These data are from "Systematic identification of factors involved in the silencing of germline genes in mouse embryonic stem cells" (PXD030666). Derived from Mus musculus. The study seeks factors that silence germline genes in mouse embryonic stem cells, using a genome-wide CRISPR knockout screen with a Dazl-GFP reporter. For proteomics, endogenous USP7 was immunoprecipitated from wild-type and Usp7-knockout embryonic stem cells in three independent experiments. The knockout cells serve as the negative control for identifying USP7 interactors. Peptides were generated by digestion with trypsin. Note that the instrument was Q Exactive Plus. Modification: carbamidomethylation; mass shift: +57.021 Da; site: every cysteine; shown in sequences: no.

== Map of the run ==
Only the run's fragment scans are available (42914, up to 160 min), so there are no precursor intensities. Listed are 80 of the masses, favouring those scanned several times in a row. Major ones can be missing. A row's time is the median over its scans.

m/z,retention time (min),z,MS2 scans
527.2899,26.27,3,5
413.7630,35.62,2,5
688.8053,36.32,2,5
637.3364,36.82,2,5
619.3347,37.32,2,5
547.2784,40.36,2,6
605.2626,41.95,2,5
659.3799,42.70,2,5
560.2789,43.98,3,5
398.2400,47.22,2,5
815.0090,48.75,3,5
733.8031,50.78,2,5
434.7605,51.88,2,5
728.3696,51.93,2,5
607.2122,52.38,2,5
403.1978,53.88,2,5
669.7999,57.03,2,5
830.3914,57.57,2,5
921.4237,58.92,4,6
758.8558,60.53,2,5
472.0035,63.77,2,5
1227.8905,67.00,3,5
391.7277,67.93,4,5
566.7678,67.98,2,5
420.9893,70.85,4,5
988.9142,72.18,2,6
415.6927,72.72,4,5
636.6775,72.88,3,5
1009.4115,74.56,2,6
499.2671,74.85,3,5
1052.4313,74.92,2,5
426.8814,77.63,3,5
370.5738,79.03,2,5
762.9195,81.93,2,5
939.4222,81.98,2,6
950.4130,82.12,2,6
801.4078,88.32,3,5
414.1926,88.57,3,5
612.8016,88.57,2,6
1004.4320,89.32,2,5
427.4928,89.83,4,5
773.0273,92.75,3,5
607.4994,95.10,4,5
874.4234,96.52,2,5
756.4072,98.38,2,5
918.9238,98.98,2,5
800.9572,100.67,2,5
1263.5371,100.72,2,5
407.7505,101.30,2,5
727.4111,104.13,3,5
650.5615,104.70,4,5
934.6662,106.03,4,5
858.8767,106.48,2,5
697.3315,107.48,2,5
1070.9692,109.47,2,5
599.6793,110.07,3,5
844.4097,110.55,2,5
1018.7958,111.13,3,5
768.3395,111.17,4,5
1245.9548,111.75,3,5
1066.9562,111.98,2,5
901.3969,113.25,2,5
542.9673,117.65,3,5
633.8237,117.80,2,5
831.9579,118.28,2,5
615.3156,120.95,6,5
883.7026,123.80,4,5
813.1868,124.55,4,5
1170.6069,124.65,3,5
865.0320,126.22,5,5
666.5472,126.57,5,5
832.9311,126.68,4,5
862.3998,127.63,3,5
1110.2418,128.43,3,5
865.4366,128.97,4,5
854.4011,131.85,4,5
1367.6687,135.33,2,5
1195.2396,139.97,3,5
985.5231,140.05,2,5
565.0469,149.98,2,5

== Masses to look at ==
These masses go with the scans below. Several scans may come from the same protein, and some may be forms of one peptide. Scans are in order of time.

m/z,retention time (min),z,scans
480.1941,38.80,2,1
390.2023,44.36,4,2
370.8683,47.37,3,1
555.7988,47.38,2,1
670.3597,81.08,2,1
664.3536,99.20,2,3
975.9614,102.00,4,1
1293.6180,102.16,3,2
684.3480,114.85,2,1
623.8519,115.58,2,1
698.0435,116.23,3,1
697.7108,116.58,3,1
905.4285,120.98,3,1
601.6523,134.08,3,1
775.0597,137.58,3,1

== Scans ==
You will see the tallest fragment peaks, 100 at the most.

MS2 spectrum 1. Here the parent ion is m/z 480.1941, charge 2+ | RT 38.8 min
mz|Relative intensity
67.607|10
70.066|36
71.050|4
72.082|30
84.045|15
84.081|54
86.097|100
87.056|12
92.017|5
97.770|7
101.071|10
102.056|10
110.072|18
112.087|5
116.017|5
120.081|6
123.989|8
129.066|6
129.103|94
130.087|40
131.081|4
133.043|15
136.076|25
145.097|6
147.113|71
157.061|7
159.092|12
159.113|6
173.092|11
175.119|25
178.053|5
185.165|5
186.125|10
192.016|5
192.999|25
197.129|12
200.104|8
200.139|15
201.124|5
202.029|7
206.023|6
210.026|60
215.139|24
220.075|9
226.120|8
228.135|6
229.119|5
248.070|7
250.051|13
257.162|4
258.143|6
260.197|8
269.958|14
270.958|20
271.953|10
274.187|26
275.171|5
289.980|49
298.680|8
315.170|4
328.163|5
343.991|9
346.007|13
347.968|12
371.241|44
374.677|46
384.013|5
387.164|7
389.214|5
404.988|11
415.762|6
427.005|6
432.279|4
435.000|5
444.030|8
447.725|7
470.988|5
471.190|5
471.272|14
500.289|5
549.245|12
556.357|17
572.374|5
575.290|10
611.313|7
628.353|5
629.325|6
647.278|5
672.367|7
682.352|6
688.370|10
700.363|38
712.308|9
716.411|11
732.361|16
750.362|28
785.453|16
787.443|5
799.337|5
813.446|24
Ranked matches: {"CSYCDVR": "good"}
Ion assignments: 72.082 -> imm. V; 112.087 -> imm. R-17; 133.043 -> a(1); 136.076 -> imm. Y; 175.119 -> y(1); 220.075 -> a(2); 248.070 -> b(2); 257.162 -> y(2)-17; 274.187 -> y(2); 389.214 -> y(3); 549.245 -> y(4); 712.308 -> y(5); 799.337 -> y(6)

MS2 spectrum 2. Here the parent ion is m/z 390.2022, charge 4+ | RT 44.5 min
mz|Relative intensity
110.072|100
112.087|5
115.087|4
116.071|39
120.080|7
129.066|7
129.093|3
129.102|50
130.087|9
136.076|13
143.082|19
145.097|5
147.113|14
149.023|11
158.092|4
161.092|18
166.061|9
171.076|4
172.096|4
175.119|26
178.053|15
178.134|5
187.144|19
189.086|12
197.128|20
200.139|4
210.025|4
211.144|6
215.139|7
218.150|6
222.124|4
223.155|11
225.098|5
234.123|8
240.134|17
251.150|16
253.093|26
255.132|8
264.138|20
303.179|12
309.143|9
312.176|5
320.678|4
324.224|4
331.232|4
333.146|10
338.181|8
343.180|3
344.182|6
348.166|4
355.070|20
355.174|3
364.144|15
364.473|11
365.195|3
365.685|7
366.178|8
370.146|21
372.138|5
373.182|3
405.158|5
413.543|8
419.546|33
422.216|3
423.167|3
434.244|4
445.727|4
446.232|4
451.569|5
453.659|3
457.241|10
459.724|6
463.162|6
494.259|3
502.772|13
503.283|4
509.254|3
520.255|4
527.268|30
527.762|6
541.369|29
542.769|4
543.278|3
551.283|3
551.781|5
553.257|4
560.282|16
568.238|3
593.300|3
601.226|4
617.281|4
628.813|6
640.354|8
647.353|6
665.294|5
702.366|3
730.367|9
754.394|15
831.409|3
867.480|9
Ranked matches: {"STLHDHLNLHSGAR": "firm"}
Ion assignments: 110.072 -> imm. H; 112.087 -> imm. R-17; 158.092 -> y(1)-17; 161.092 -> a(2); 171.076 -> b(2)-18; 175.119 -> y(1); 189.086 -> b(2); 255.132 -> y(5)-18^2; 264.138 -> y(5)^2; 303.179 -> y(3); 320.678 -> y(6)^2; 338.181 -> int(LHS); 343.180 -> y(12)^4; 365.195 -> int(HLN); 366.178 -> int(LHD); 373.182 -> y(4)-17; 419.546 -> y(11)^3; 434.244 -> y(8)^2; 457.241 -> y(12)^3; 459.724 -> b(8)^2; 494.259 -> y(9)-17^2; 502.772 -> y(9)^2; 509.254 -> y(5)-18; 527.268 -> y(5); 551.283 -> y(10)-18^2; 560.282 -> y(10)^2; 628.813 -> y(11)^2; 640.354 -> y(6); 754.394 -> y(7); 867.480 -> y(8)

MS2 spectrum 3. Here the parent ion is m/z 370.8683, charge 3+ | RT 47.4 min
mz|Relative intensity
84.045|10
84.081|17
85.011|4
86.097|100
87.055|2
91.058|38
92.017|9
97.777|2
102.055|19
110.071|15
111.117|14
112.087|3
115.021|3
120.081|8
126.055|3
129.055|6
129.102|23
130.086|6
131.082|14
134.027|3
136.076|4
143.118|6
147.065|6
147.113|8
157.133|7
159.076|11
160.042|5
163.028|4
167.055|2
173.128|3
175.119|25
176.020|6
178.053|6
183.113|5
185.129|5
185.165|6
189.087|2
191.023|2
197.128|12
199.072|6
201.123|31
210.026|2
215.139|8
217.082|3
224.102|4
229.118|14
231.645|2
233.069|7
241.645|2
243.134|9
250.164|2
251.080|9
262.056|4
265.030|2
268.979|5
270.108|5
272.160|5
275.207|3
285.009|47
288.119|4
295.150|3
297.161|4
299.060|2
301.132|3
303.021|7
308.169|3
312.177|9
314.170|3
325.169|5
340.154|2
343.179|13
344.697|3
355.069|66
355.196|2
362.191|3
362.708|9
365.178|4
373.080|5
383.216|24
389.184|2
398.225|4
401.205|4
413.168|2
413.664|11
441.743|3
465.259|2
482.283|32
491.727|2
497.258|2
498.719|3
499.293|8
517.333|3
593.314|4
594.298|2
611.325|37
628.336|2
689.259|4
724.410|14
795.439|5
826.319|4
Ranked matches: {"VESALEVAHR": "firm"}
Ion assignments: 84.045 -> imm. E-18; 86.097 -> imm. L/I; 102.055 -> imm. E; 110.071 -> imm. H; 112.087 -> imm. R-17; 175.119 -> y(1); 201.123 -> a(2); 229.118 -> b(2); 241.645 -> y(4)^2; 270.108 -> int(ESA-18); 272.160 -> int(SAL); 288.119 -> int(ESA); 295.150 -> y(2)-17; 297.161 -> y(5)-18^2; 308.169 -> int(VAH); 312.177 -> y(2); 314.170 -> int(ALE); 362.708 -> y(6)^2; 383.216 -> y(3); 398.225 -> y(7)^2; 401.205 -> int(ESAL); 441.743 -> y(8)^2; 465.259 -> y(4)-17; 482.283 -> y(4); 497.258 -> y(9)-18^2; 593.314 -> y(5)-18; 594.298 -> y(5)-17; 611.325 -> y(5); 724.410 -> y(6)

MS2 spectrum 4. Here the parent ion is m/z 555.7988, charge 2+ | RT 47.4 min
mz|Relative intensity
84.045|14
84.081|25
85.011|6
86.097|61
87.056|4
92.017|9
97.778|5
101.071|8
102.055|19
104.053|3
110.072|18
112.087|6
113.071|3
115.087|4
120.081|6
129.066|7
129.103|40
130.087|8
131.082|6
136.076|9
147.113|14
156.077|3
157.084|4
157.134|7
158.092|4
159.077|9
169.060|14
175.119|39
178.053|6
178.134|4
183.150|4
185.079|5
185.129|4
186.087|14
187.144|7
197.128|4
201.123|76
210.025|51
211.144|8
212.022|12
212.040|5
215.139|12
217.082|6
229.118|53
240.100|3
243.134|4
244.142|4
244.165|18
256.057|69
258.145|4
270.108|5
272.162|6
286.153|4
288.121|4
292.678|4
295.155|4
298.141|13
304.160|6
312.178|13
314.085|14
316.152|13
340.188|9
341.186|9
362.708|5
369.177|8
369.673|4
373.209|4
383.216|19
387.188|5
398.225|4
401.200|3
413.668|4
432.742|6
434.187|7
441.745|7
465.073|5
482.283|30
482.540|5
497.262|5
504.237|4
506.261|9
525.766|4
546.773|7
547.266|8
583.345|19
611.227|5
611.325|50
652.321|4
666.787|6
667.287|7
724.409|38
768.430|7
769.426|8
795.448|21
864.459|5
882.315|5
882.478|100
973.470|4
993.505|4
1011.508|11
The same neutral mass as scan 3, in a different charge state and at about the same time. Shared peaks include scan 3's y(2), y(3), y(4), y(5), y(6), y(6)^2, y(7)^2 and y(8)^2.
Ranked matches: {"VESALEVAHR": "firm"}
Ion assignments: 84.045 -> imm. E-18; 86.097 -> imm. L/I; 102.055 -> imm. E; 110.072 -> imm. H; 112.087 -> imm. R-17; 131.082 -> int(SA-28); 157.134 -> int(AL-28); 158.092 -> y(1)-17; 159.077 -> int(SA); 175.119 -> y(1); 185.129 -> int(AL); 201.123 -> a(2); 215.139 -> int(LE-28); 217.082 -> int(ES); 229.118 -> b(2); 243.134 -> int(LE); 270.108 -> int(ESA-18); 272.162 -> int(SAL); 288.121 -> int(ESA); 298.141 -> b(3)-18; 312.178 -> y(2); 316.152 -> b(3); 362.708 -> y(6)^2; 369.177 -> b(4)-18; 383.216 -> y(3); 387.188 -> b(4); 398.225 -> y(7)^2; 401.200 -> int(ESAL); 432.742 -> y(8)-18^2; 441.745 -> y(8)^2; 482.283 -> y(4); 497.262 -> y(9)-18^2; 506.261 -> y(9)^2; 611.325 -> y(5); 724.409 -> y(6); 795.448 -> y(7); 882.478 -> y(8); 993.505 -> y(9)-18

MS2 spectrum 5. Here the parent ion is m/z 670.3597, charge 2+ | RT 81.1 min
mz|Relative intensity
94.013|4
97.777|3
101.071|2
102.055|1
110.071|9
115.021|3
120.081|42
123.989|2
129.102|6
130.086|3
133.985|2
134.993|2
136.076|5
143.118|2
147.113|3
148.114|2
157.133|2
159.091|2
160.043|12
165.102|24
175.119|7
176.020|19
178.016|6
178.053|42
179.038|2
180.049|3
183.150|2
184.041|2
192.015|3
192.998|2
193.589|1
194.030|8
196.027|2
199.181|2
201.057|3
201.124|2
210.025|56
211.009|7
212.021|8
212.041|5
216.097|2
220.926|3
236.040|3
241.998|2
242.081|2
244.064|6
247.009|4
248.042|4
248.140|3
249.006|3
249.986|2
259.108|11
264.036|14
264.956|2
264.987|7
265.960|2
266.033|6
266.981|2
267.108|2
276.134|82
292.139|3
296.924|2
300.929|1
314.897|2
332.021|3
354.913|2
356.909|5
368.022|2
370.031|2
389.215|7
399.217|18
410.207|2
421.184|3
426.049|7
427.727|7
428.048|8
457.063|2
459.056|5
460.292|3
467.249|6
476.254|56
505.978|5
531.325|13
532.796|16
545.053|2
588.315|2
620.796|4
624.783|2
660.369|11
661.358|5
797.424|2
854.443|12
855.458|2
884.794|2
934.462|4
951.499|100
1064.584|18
Ranked matches: {"FQLPGHEAATLR": "firm"}
Ion assignments: 101.071 -> imm. Q; 102.055 -> imm. E; 110.071 -> imm. H; 120.081 -> imm. F; 175.119 -> y(1); 248.140 -> a(2); 259.108 -> b(2)-17; 267.108 -> int(HE); 276.134 -> b(2); 292.139 -> int(PGH); 389.215 -> b(3); 399.217 -> y(7)^2; 421.184 -> int(PGHE); 427.727 -> y(8)^2; 460.292 -> y(4); 467.249 -> y(9)-18^2; 476.254 -> y(9)^2; 531.325 -> y(5); 532.796 -> y(10)^2; 588.315 -> y(11)-17^2; 660.369 -> y(6); 661.358 -> p-18^2; 797.424 -> y(7); 854.443 -> y(8); 951.499 -> y(9); 1064.584 -> y(10)

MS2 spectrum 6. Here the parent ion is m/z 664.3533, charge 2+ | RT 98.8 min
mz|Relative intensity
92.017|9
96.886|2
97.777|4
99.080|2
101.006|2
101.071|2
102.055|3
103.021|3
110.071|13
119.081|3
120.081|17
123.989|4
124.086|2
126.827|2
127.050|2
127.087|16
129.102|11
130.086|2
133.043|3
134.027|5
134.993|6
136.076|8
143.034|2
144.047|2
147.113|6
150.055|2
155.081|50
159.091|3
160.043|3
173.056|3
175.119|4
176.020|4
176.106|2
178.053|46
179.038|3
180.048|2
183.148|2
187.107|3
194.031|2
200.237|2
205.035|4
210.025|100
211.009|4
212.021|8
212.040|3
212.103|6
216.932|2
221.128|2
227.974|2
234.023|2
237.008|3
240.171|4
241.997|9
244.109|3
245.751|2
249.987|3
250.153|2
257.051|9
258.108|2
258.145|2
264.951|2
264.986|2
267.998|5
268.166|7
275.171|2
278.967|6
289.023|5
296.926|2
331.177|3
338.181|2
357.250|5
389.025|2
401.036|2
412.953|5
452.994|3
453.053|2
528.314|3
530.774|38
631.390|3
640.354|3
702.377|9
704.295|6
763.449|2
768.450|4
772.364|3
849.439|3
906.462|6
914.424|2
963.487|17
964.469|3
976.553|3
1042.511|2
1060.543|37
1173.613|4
Ranked matches: {"GPLPGGFSSGNPLK": "firm"}
Ion assignments: 120.081 -> imm. F; 127.087 -> a(2); 129.102 -> y(1)-18; 130.086 -> y(1)-17; 147.113 -> y(1); 155.081 -> b(2); 212.103 -> int(PGG); 240.171 -> a(3); 250.153 -> b(3)-18; 268.166 -> b(3); 357.250 -> y(3); 528.314 -> y(5); 530.774 -> y(11)^2; 702.377 -> y(7); 849.439 -> y(8); 906.462 -> y(9); 963.487 -> y(10); 1060.543 -> y(11); 1173.613 -> y(12)

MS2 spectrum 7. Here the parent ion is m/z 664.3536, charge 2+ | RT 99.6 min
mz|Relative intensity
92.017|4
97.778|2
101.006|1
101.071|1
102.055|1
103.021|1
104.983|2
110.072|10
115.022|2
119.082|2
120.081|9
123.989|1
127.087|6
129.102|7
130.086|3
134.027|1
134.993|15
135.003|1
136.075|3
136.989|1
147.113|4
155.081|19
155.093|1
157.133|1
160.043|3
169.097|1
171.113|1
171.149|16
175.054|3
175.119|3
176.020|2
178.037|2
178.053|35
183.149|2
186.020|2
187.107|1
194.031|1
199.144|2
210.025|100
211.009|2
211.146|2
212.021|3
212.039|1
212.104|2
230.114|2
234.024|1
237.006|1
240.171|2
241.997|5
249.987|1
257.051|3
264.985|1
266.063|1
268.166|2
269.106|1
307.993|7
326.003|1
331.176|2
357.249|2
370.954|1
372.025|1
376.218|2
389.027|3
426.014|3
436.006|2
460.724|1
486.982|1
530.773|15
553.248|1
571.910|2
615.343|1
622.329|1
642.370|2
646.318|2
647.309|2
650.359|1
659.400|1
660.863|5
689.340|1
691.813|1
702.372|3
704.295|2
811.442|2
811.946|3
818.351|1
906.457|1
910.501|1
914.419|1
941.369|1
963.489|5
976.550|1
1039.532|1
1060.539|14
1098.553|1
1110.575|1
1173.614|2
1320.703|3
The same precursor as scan 6. The peaks in common include that scan's y(1), y(3), y(7), y(9), y(10), y(11), y(11)^2 and y(12).
Ranked matches: {"GPLPGGFSSGNPLK": "firm"}
Ion assignments: 120.081 -> imm. F; 127.087 -> a(2); 129.102 -> y(1)-18; 130.086 -> y(1)-17; 147.113 -> y(1); 155.081 -> b(2); 212.104 -> int(PGG); 240.171 -> a(3); 268.166 -> b(3); 357.249 -> y(3); 530.773 -> y(11)^2; 615.343 -> y(6); 702.372 -> y(7); 906.457 -> y(9); 963.489 -> y(10); 1060.539 -> y(11); 1173.614 -> y(12)

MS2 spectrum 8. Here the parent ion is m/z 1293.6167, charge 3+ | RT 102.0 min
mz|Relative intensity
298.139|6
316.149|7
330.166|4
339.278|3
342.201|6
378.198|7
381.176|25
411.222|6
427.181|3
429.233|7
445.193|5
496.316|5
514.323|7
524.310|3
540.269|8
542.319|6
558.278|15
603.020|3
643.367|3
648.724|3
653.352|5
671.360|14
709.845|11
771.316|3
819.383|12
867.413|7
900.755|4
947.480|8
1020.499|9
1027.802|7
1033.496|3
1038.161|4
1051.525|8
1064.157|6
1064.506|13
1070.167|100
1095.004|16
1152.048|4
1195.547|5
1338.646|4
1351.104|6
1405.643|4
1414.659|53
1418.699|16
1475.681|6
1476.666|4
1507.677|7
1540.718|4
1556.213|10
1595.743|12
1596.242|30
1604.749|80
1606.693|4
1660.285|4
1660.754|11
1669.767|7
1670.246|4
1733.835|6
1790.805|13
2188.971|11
Ranked matches: {"LLDSLEPPGEPGPSTSIPENDTVDGREEKPAASDSSGK": "good"}
Ion assignments: 298.139 -> int(LDS-18); 316.149 -> int(LDS); 330.166 -> int(SLE); 342.201 -> b(3); 378.198 -> y(4); 381.176 -> int(EPPG); 411.222 -> b(4)-18; 429.233 -> b(4); 445.193 -> int(DSLE); 514.323 -> a(5); 524.310 -> b(5)-18; 542.319 -> b(5); 643.367 -> a(6); 653.352 -> b(6)-18; 671.360 -> b(6); 709.845 -> y(14)^2; 819.383 -> y(9); 867.413 -> y(17)^2; 947.480 -> y(10); 1051.525 -> b(10); 1095.004 -> y(21)^2; 1405.643 -> y(28)-18^2; 1414.659 -> y(28)^2; 1418.699 -> y(14); 1507.677 -> y(30)^2; 1556.213 -> y(31)^2; 1595.743 -> y(32)-18^2; 1596.242 -> y(32)-17^2; 1604.749 -> y(32)^2; 1660.285 -> y(33)-18^2; 1660.754 -> y(33)-17^2; 1733.835 -> y(17); 2188.971 -> y(21)

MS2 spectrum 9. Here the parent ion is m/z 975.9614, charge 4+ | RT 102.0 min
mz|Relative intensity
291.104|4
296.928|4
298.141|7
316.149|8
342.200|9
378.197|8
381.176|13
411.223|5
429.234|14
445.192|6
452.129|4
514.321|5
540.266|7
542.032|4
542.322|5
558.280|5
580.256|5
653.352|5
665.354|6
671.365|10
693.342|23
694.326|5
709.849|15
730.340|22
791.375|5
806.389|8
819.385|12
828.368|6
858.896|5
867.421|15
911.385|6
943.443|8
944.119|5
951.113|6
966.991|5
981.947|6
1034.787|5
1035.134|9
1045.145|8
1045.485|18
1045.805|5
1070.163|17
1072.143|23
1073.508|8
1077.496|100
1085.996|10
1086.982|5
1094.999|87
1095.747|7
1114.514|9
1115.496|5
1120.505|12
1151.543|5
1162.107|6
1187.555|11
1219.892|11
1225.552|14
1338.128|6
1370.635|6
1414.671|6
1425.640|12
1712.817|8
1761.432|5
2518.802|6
Ranked matches: {"LLDSLEPPGEPGPSTSIPENDTVDGREEKPAASDSSGK, carrying a sodium ion in place of a proton (+21.982 Da) at an undetermined site": "tentative"}
Ion assignments: 298.141 -> int(LDS-18); 316.149 -> int(LDS); 342.200 -> b(3); 378.197 -> y(4); 381.176 -> int(PPGE); 411.223 -> b(4)-18; 429.234 -> b(4); 514.321 -> a(5); 542.322 -> b(5); 580.256 -> y(6); 693.342 -> b(6); 709.849 -> y(14)^2; 730.340 -> y(21)^3; 819.385 -> y(9); 858.896 -> y(17)-17^2; 867.421 -> y(17)^2; 943.443 -> y(28)^3; 981.947 -> y(19)^2; 1070.163 -> y(32)^3; 1073.508 -> b(10); 1085.996 -> y(21)-18^2; 1094.999 -> y(21)^2; 1120.505 -> y(33)^3; 1151.543 -> y(22)^2; 1187.555 -> y(12)-18; 1225.552 -> y(36)^3; 1414.671 -> y(28)^2; 1712.817 -> b(17)

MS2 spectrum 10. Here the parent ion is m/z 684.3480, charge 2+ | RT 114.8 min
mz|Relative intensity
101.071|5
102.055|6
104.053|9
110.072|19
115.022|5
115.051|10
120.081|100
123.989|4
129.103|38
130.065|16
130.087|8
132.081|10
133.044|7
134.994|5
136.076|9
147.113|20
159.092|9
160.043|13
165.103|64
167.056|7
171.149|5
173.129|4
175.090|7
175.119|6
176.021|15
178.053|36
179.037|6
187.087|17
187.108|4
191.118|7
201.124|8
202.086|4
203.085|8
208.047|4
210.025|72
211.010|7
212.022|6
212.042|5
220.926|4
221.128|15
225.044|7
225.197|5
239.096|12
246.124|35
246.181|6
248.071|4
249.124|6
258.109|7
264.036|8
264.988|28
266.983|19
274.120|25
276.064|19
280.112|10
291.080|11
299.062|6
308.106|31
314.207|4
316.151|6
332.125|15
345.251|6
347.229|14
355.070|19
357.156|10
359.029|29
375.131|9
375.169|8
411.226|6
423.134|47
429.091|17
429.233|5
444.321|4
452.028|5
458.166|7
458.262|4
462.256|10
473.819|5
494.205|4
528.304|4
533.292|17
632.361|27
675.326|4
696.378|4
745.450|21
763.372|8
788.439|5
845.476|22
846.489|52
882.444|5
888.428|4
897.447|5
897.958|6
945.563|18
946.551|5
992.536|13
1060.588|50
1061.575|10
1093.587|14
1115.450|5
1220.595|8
Ranked matches: {"FCDVTIVADSLK": "firm"}
Ion assignments: 120.081 -> imm. F; 129.103 -> y(1)-18; 130.087 -> y(1)-17; 133.044 -> imm. C(cam); 147.113 -> y(1); 280.112 -> a(2); 308.106 -> b(2); 314.207 -> int(VTI); 316.151 -> int(DVT); 347.229 -> y(3); 375.131 -> int(CDV); 423.134 -> b(3); 429.233 -> int(DVTI); 462.256 -> y(4); 533.292 -> y(5); 632.361 -> y(6); 745.450 -> y(7); 846.489 -> y(8); 888.428 -> b(8)-18; 945.563 -> y(9); 1060.588 -> y(10)

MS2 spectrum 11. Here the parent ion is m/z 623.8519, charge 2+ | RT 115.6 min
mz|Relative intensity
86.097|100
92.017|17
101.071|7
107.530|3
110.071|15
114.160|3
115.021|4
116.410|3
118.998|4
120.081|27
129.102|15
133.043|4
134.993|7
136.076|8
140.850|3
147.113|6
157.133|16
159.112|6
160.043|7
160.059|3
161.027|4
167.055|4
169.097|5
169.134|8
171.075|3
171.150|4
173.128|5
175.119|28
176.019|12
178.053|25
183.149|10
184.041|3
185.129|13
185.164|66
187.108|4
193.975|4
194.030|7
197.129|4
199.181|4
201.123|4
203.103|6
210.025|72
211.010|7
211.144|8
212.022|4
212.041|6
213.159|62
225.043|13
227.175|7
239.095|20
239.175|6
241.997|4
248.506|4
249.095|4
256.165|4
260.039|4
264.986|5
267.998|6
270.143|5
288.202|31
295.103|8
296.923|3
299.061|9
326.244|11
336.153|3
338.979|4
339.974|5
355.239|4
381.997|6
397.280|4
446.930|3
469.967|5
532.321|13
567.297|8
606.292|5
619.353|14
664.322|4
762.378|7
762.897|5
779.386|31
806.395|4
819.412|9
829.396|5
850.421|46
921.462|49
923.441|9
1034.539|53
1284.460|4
Ranked matches: {"VILAACSPFLR": "firm"}
Ion assignments: 86.097 -> imm. L/I; 120.081 -> imm. F; 133.043 -> imm. C(cam); 157.133 -> int(LA-28); 175.119 -> y(1); 185.129 -> int(LA); 185.164 -> a(2); 199.181 -> int(IL-28); 213.159 -> b(2); 227.175 -> int(IL); 256.165 -> int(LAA); 288.202 -> y(2); 326.244 -> b(3); 397.280 -> b(4); 532.321 -> y(4); 619.353 -> y(5); 779.386 -> y(6); 850.421 -> y(7); 921.462 -> y(8); 1034.539 -> y(9)

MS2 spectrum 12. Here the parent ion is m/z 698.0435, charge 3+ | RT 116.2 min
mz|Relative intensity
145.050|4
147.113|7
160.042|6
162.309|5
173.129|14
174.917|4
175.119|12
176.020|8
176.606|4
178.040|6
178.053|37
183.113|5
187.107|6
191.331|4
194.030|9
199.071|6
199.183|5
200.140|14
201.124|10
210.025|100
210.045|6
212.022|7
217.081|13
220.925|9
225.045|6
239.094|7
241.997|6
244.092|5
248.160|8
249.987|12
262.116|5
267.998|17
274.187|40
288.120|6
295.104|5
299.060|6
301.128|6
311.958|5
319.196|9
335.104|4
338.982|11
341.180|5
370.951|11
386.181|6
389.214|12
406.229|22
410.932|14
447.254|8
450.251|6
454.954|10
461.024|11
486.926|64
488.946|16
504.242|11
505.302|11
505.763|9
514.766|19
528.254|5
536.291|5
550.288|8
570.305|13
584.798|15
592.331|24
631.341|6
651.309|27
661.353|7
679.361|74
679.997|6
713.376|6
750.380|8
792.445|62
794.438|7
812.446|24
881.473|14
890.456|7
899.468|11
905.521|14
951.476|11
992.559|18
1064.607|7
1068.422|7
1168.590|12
Ranked matches: {"IGLKEDGVSEASLLSSVSATK selected as M+1": "firm"}
Ion assignments: 147.113 -> y(1); 248.160 -> y(2); 288.120 -> int(SEA); 319.196 -> y(3); 406.229 -> y(4); 450.251 -> b(9)^2; 505.302 -> y(5); 505.763 -> b(10)-18^2; 514.766 -> b(10)^2; 550.288 -> b(11)^2; 584.798 -> b(12)-18^2; 592.331 -> y(6); 631.341 -> y(13)-18^2; 661.353 -> y(7)-18; 679.361 -> y(7); 713.376 -> b(7); 792.445 -> y(8); 794.438 -> b(8)-18; 812.446 -> b(8); 881.473 -> b(9)-18; 899.468 -> b(9); 905.521 -> y(9); 992.559 -> y(10); 1168.590 -> b(12)-18

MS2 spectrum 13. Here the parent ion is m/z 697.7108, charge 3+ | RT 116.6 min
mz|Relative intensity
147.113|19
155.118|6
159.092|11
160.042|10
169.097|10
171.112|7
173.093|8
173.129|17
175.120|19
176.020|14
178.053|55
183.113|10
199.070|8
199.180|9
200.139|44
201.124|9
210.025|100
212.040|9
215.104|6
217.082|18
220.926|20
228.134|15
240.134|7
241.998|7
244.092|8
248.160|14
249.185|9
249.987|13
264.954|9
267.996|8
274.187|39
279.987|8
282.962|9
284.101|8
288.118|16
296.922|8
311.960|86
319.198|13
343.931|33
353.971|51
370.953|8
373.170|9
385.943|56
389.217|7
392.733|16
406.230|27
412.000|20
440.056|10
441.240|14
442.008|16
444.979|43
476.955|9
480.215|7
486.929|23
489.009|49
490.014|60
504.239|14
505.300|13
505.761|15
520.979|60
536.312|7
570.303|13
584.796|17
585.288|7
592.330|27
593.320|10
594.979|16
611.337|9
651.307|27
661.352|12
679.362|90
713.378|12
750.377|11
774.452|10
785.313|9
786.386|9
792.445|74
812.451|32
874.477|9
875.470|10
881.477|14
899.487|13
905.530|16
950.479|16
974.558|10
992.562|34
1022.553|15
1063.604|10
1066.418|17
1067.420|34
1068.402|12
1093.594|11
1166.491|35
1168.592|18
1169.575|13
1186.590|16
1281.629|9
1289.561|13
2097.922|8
Ranked matches: {"IGLKEDGVSEASLLSSVSATK": "firm"}
Ion assignments: 147.113 -> y(1); 171.112 -> b(2); 248.160 -> y(2); 288.118 -> int(SEA); 319.198 -> y(3); 373.170 -> int(KED); 406.230 -> y(4); 441.240 -> b(9)-18^2; 505.300 -> y(5); 505.761 -> b(10)-18^2; 584.796 -> b(12)-18^2; 585.288 -> b(12)-17^2; 592.330 -> y(6); 661.352 -> y(7)-18; 679.362 -> y(7); 713.378 -> b(7); 792.445 -> y(8); 812.451 -> b(8); 881.477 -> b(9)-18; 899.487 -> b(9); 905.530 -> y(9); 974.558 -> y(10)-18; 992.562 -> y(10); 1063.604 -> y(11); 1168.592 -> b(12)-18; 1169.575 -> b(12)-17; 1186.590 -> b(12)

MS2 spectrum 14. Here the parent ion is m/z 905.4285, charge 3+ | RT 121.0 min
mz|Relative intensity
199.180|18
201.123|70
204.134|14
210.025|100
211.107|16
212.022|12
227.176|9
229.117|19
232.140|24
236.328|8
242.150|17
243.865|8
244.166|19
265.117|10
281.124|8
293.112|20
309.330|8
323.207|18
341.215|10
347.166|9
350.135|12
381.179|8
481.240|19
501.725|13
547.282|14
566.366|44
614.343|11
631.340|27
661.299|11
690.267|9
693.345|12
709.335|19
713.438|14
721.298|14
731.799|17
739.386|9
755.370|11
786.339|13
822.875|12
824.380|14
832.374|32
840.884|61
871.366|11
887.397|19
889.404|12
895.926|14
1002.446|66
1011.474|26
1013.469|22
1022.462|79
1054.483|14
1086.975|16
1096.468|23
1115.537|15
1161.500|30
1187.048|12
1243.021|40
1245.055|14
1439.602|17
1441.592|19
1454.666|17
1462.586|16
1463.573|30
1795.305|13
Ranked matches: {"LLDSLEPPGEPGPSTSIPENDTVDGR, carrying a sodium ion in place of a proton (+21.982 Da) at an undetermined site": "tentative"}
Ion assignments: 199.180 -> a(2); 227.176 -> b(2); 232.140 -> y(2); 347.166 -> y(3); 501.725 -> y(9)^2; 547.282 -> y(5); 693.345 -> b(6); 887.397 -> y(8)-18; 1002.446 -> y(9); 1011.474 -> y(20)^2; 1086.975 -> y(21)^2; 1115.537 -> y(10); 1187.048 -> y(23)^2

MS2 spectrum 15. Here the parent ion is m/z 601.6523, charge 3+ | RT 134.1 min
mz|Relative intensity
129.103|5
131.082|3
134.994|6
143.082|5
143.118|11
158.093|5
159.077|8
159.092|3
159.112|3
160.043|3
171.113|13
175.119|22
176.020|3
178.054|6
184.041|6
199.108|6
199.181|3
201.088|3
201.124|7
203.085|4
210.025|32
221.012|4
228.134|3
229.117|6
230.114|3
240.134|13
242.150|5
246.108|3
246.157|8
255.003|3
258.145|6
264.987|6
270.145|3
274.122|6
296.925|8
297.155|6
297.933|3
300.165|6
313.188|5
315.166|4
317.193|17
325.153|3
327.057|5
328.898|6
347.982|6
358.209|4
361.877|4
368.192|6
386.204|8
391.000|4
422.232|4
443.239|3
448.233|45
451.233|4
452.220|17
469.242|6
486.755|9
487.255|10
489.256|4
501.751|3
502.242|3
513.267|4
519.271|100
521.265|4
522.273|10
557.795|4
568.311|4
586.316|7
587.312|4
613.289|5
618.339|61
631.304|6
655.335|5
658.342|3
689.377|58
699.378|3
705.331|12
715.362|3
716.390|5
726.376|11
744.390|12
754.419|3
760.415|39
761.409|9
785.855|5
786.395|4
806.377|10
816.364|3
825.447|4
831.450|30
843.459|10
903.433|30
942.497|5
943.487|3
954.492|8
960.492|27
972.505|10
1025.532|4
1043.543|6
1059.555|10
Ranked matches: {"ASVGATSGLVEAAAVAMAAR": "firm"}
Ion assignments: 131.082 -> a(2); 143.082 -> int(AA); 143.118 -> int(GL-28); 158.093 -> y(1)-17; 159.077 -> b(2); 171.113 -> int(GL); 175.119 -> y(1); 201.088 -> int(EA); 201.124 -> int(VE-28); 203.085 -> int(AM); 228.134 -> int(VGA); 229.117 -> int(VE); 230.114 -> int(GAT); 240.134 -> b(3)-18; 242.150 -> int(AAV); 246.108 -> int(TSG); 246.157 -> y(2); 258.145 -> b(3); 274.122 -> int(AMA); 297.155 -> b(4)-18; 300.165 -> y(3)-17; 313.188 -> int(AAAV); 315.166 -> b(4); 317.193 -> y(3); 358.209 -> a(5); 368.192 -> b(5)-18; 386.204 -> b(5); 448.233 -> y(4); 469.242 -> b(6)-18; 487.255 -> b(6); 502.242 -> y(5)-17; 519.271 -> y(5); 613.289 -> b(8)-18; 618.339 -> y(6); 631.304 -> b(8); 689.377 -> y(7); 716.390 -> a(9); 726.376 -> b(9)-18; 744.390 -> b(9); 760.415 -> y(8); 825.447 -> b(10)-18; 831.450 -> y(9); 843.459 -> b(10); 954.492 -> b(11)-18; 960.492 -> y(10); 972.505 -> b(11); 1025.532 -> b(12)-18; 1043.543 -> b(12); 1059.555 -> y(11)

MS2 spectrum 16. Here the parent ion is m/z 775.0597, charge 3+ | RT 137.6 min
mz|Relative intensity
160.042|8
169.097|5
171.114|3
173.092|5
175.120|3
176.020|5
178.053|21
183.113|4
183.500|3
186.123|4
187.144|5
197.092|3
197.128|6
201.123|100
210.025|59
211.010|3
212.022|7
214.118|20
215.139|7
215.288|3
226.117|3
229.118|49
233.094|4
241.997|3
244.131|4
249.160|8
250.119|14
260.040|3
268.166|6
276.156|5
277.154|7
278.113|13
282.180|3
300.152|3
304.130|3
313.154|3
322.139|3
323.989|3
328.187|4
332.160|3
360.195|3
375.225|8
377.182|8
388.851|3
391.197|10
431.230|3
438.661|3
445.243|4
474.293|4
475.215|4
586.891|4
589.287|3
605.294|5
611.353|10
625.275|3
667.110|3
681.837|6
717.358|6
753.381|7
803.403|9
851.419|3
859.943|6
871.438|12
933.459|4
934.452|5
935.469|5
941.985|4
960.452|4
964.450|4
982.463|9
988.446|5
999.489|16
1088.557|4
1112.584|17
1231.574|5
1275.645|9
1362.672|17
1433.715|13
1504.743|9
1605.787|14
Ranked matches: {"DIVNYLTAASYLQMEHVVEK": "firm"}
Ion assignments: 173.092 -> int(TA); 186.123 -> int(VN-28); 187.144 -> int(LT-28); 197.128 -> int(LT-18); 201.123 -> a(2); 214.118 -> int(VN); 215.139 -> int(LT); 226.117 -> int(TAA-18); 229.118 -> b(2); 244.131 -> int(TAA); 249.160 -> int(YL-28); 250.119 -> int(NY-28); 276.156 -> y(2); 277.154 -> int(YL); 278.113 -> int(NY); 304.130 -> int(ASY-18); 322.139 -> int(ASY); 328.187 -> b(3); 375.225 -> y(3); 377.182 -> int(VNY); 391.197 -> int(NYL); 474.293 -> y(4); 605.294 -> b(5); 611.353 -> y(5); 681.837 -> y(11)^2; 717.358 -> y(12)^2; 803.403 -> y(14)^2; 851.419 -> y(15)-17^2; 859.943 -> y(15)^2; 871.438 -> y(7); 982.463 -> y(8)-17; 999.489 -> y(8); 1112.584 -> y(9); 1275.645 -> y(10); 1362.672 -> y(11); 1433.715 -> y(12); 1504.743 -> y(13); 1605.787 -> y(14)

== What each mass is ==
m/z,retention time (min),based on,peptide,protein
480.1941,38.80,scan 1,CSYCDVR,Zbtb12
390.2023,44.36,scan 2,STLHDHLNLHSGAR,Zbtb12
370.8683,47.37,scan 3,VESALEVAHR,Zbtb12
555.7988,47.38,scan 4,VESALEVAHR,Zbtb12
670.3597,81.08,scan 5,FQLPGHEAATLR,Zbtb12
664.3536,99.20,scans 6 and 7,GPLPGGFSSGNPLK,Zbtb12
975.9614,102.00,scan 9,"LLDSLEPPGEPGPSTSIPENDTVDGREEKPAASDSSGK, carrying a sodium ion in place of a proton (+21.982 Da) at an undetermined site (only a guess)","Tfg, if the peptide is right"
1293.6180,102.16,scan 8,LLDSLEPPGEPGPSTSIPENDTVDGREEKPAASDSSGK,Tfg
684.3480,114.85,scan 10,FCDVTIVADSLK,Zbtb12
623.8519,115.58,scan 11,VILAACSPFLR,Zbtb12
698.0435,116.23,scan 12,IGLKEDGVSEASLLSSVSATK selected as M+1,Zbtb12
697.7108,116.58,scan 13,IGLKEDGVSEASLLSSVSATK,Zbtb12
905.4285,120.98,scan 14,LLDSLEPPGEPGPSTSIPENDTVDGR + a sodium ion in place of a proton (+21.982 Da) (site open) (only a guess),"Tfg, if the peptide is right"
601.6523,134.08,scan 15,ASVGATSGLVEAAAVAMAAR,Zbtb12
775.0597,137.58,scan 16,DIVNYLTAASYLQMEHVVEK,Zbtb12

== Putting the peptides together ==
- Scans 1, 2, 3, 4, 5, 6, 7, 10, 11, 12, 13, 15 and 16: 10 peptides of Zinc finger and BTB domain containing 12 (Zbtb12, Q9Z150). These scans cover residues 10-21, 32-43, 49-59, 99-118, 131-151, 213-222, 286-305, 318-331, 400-413 and 417-423 of its 459 residues.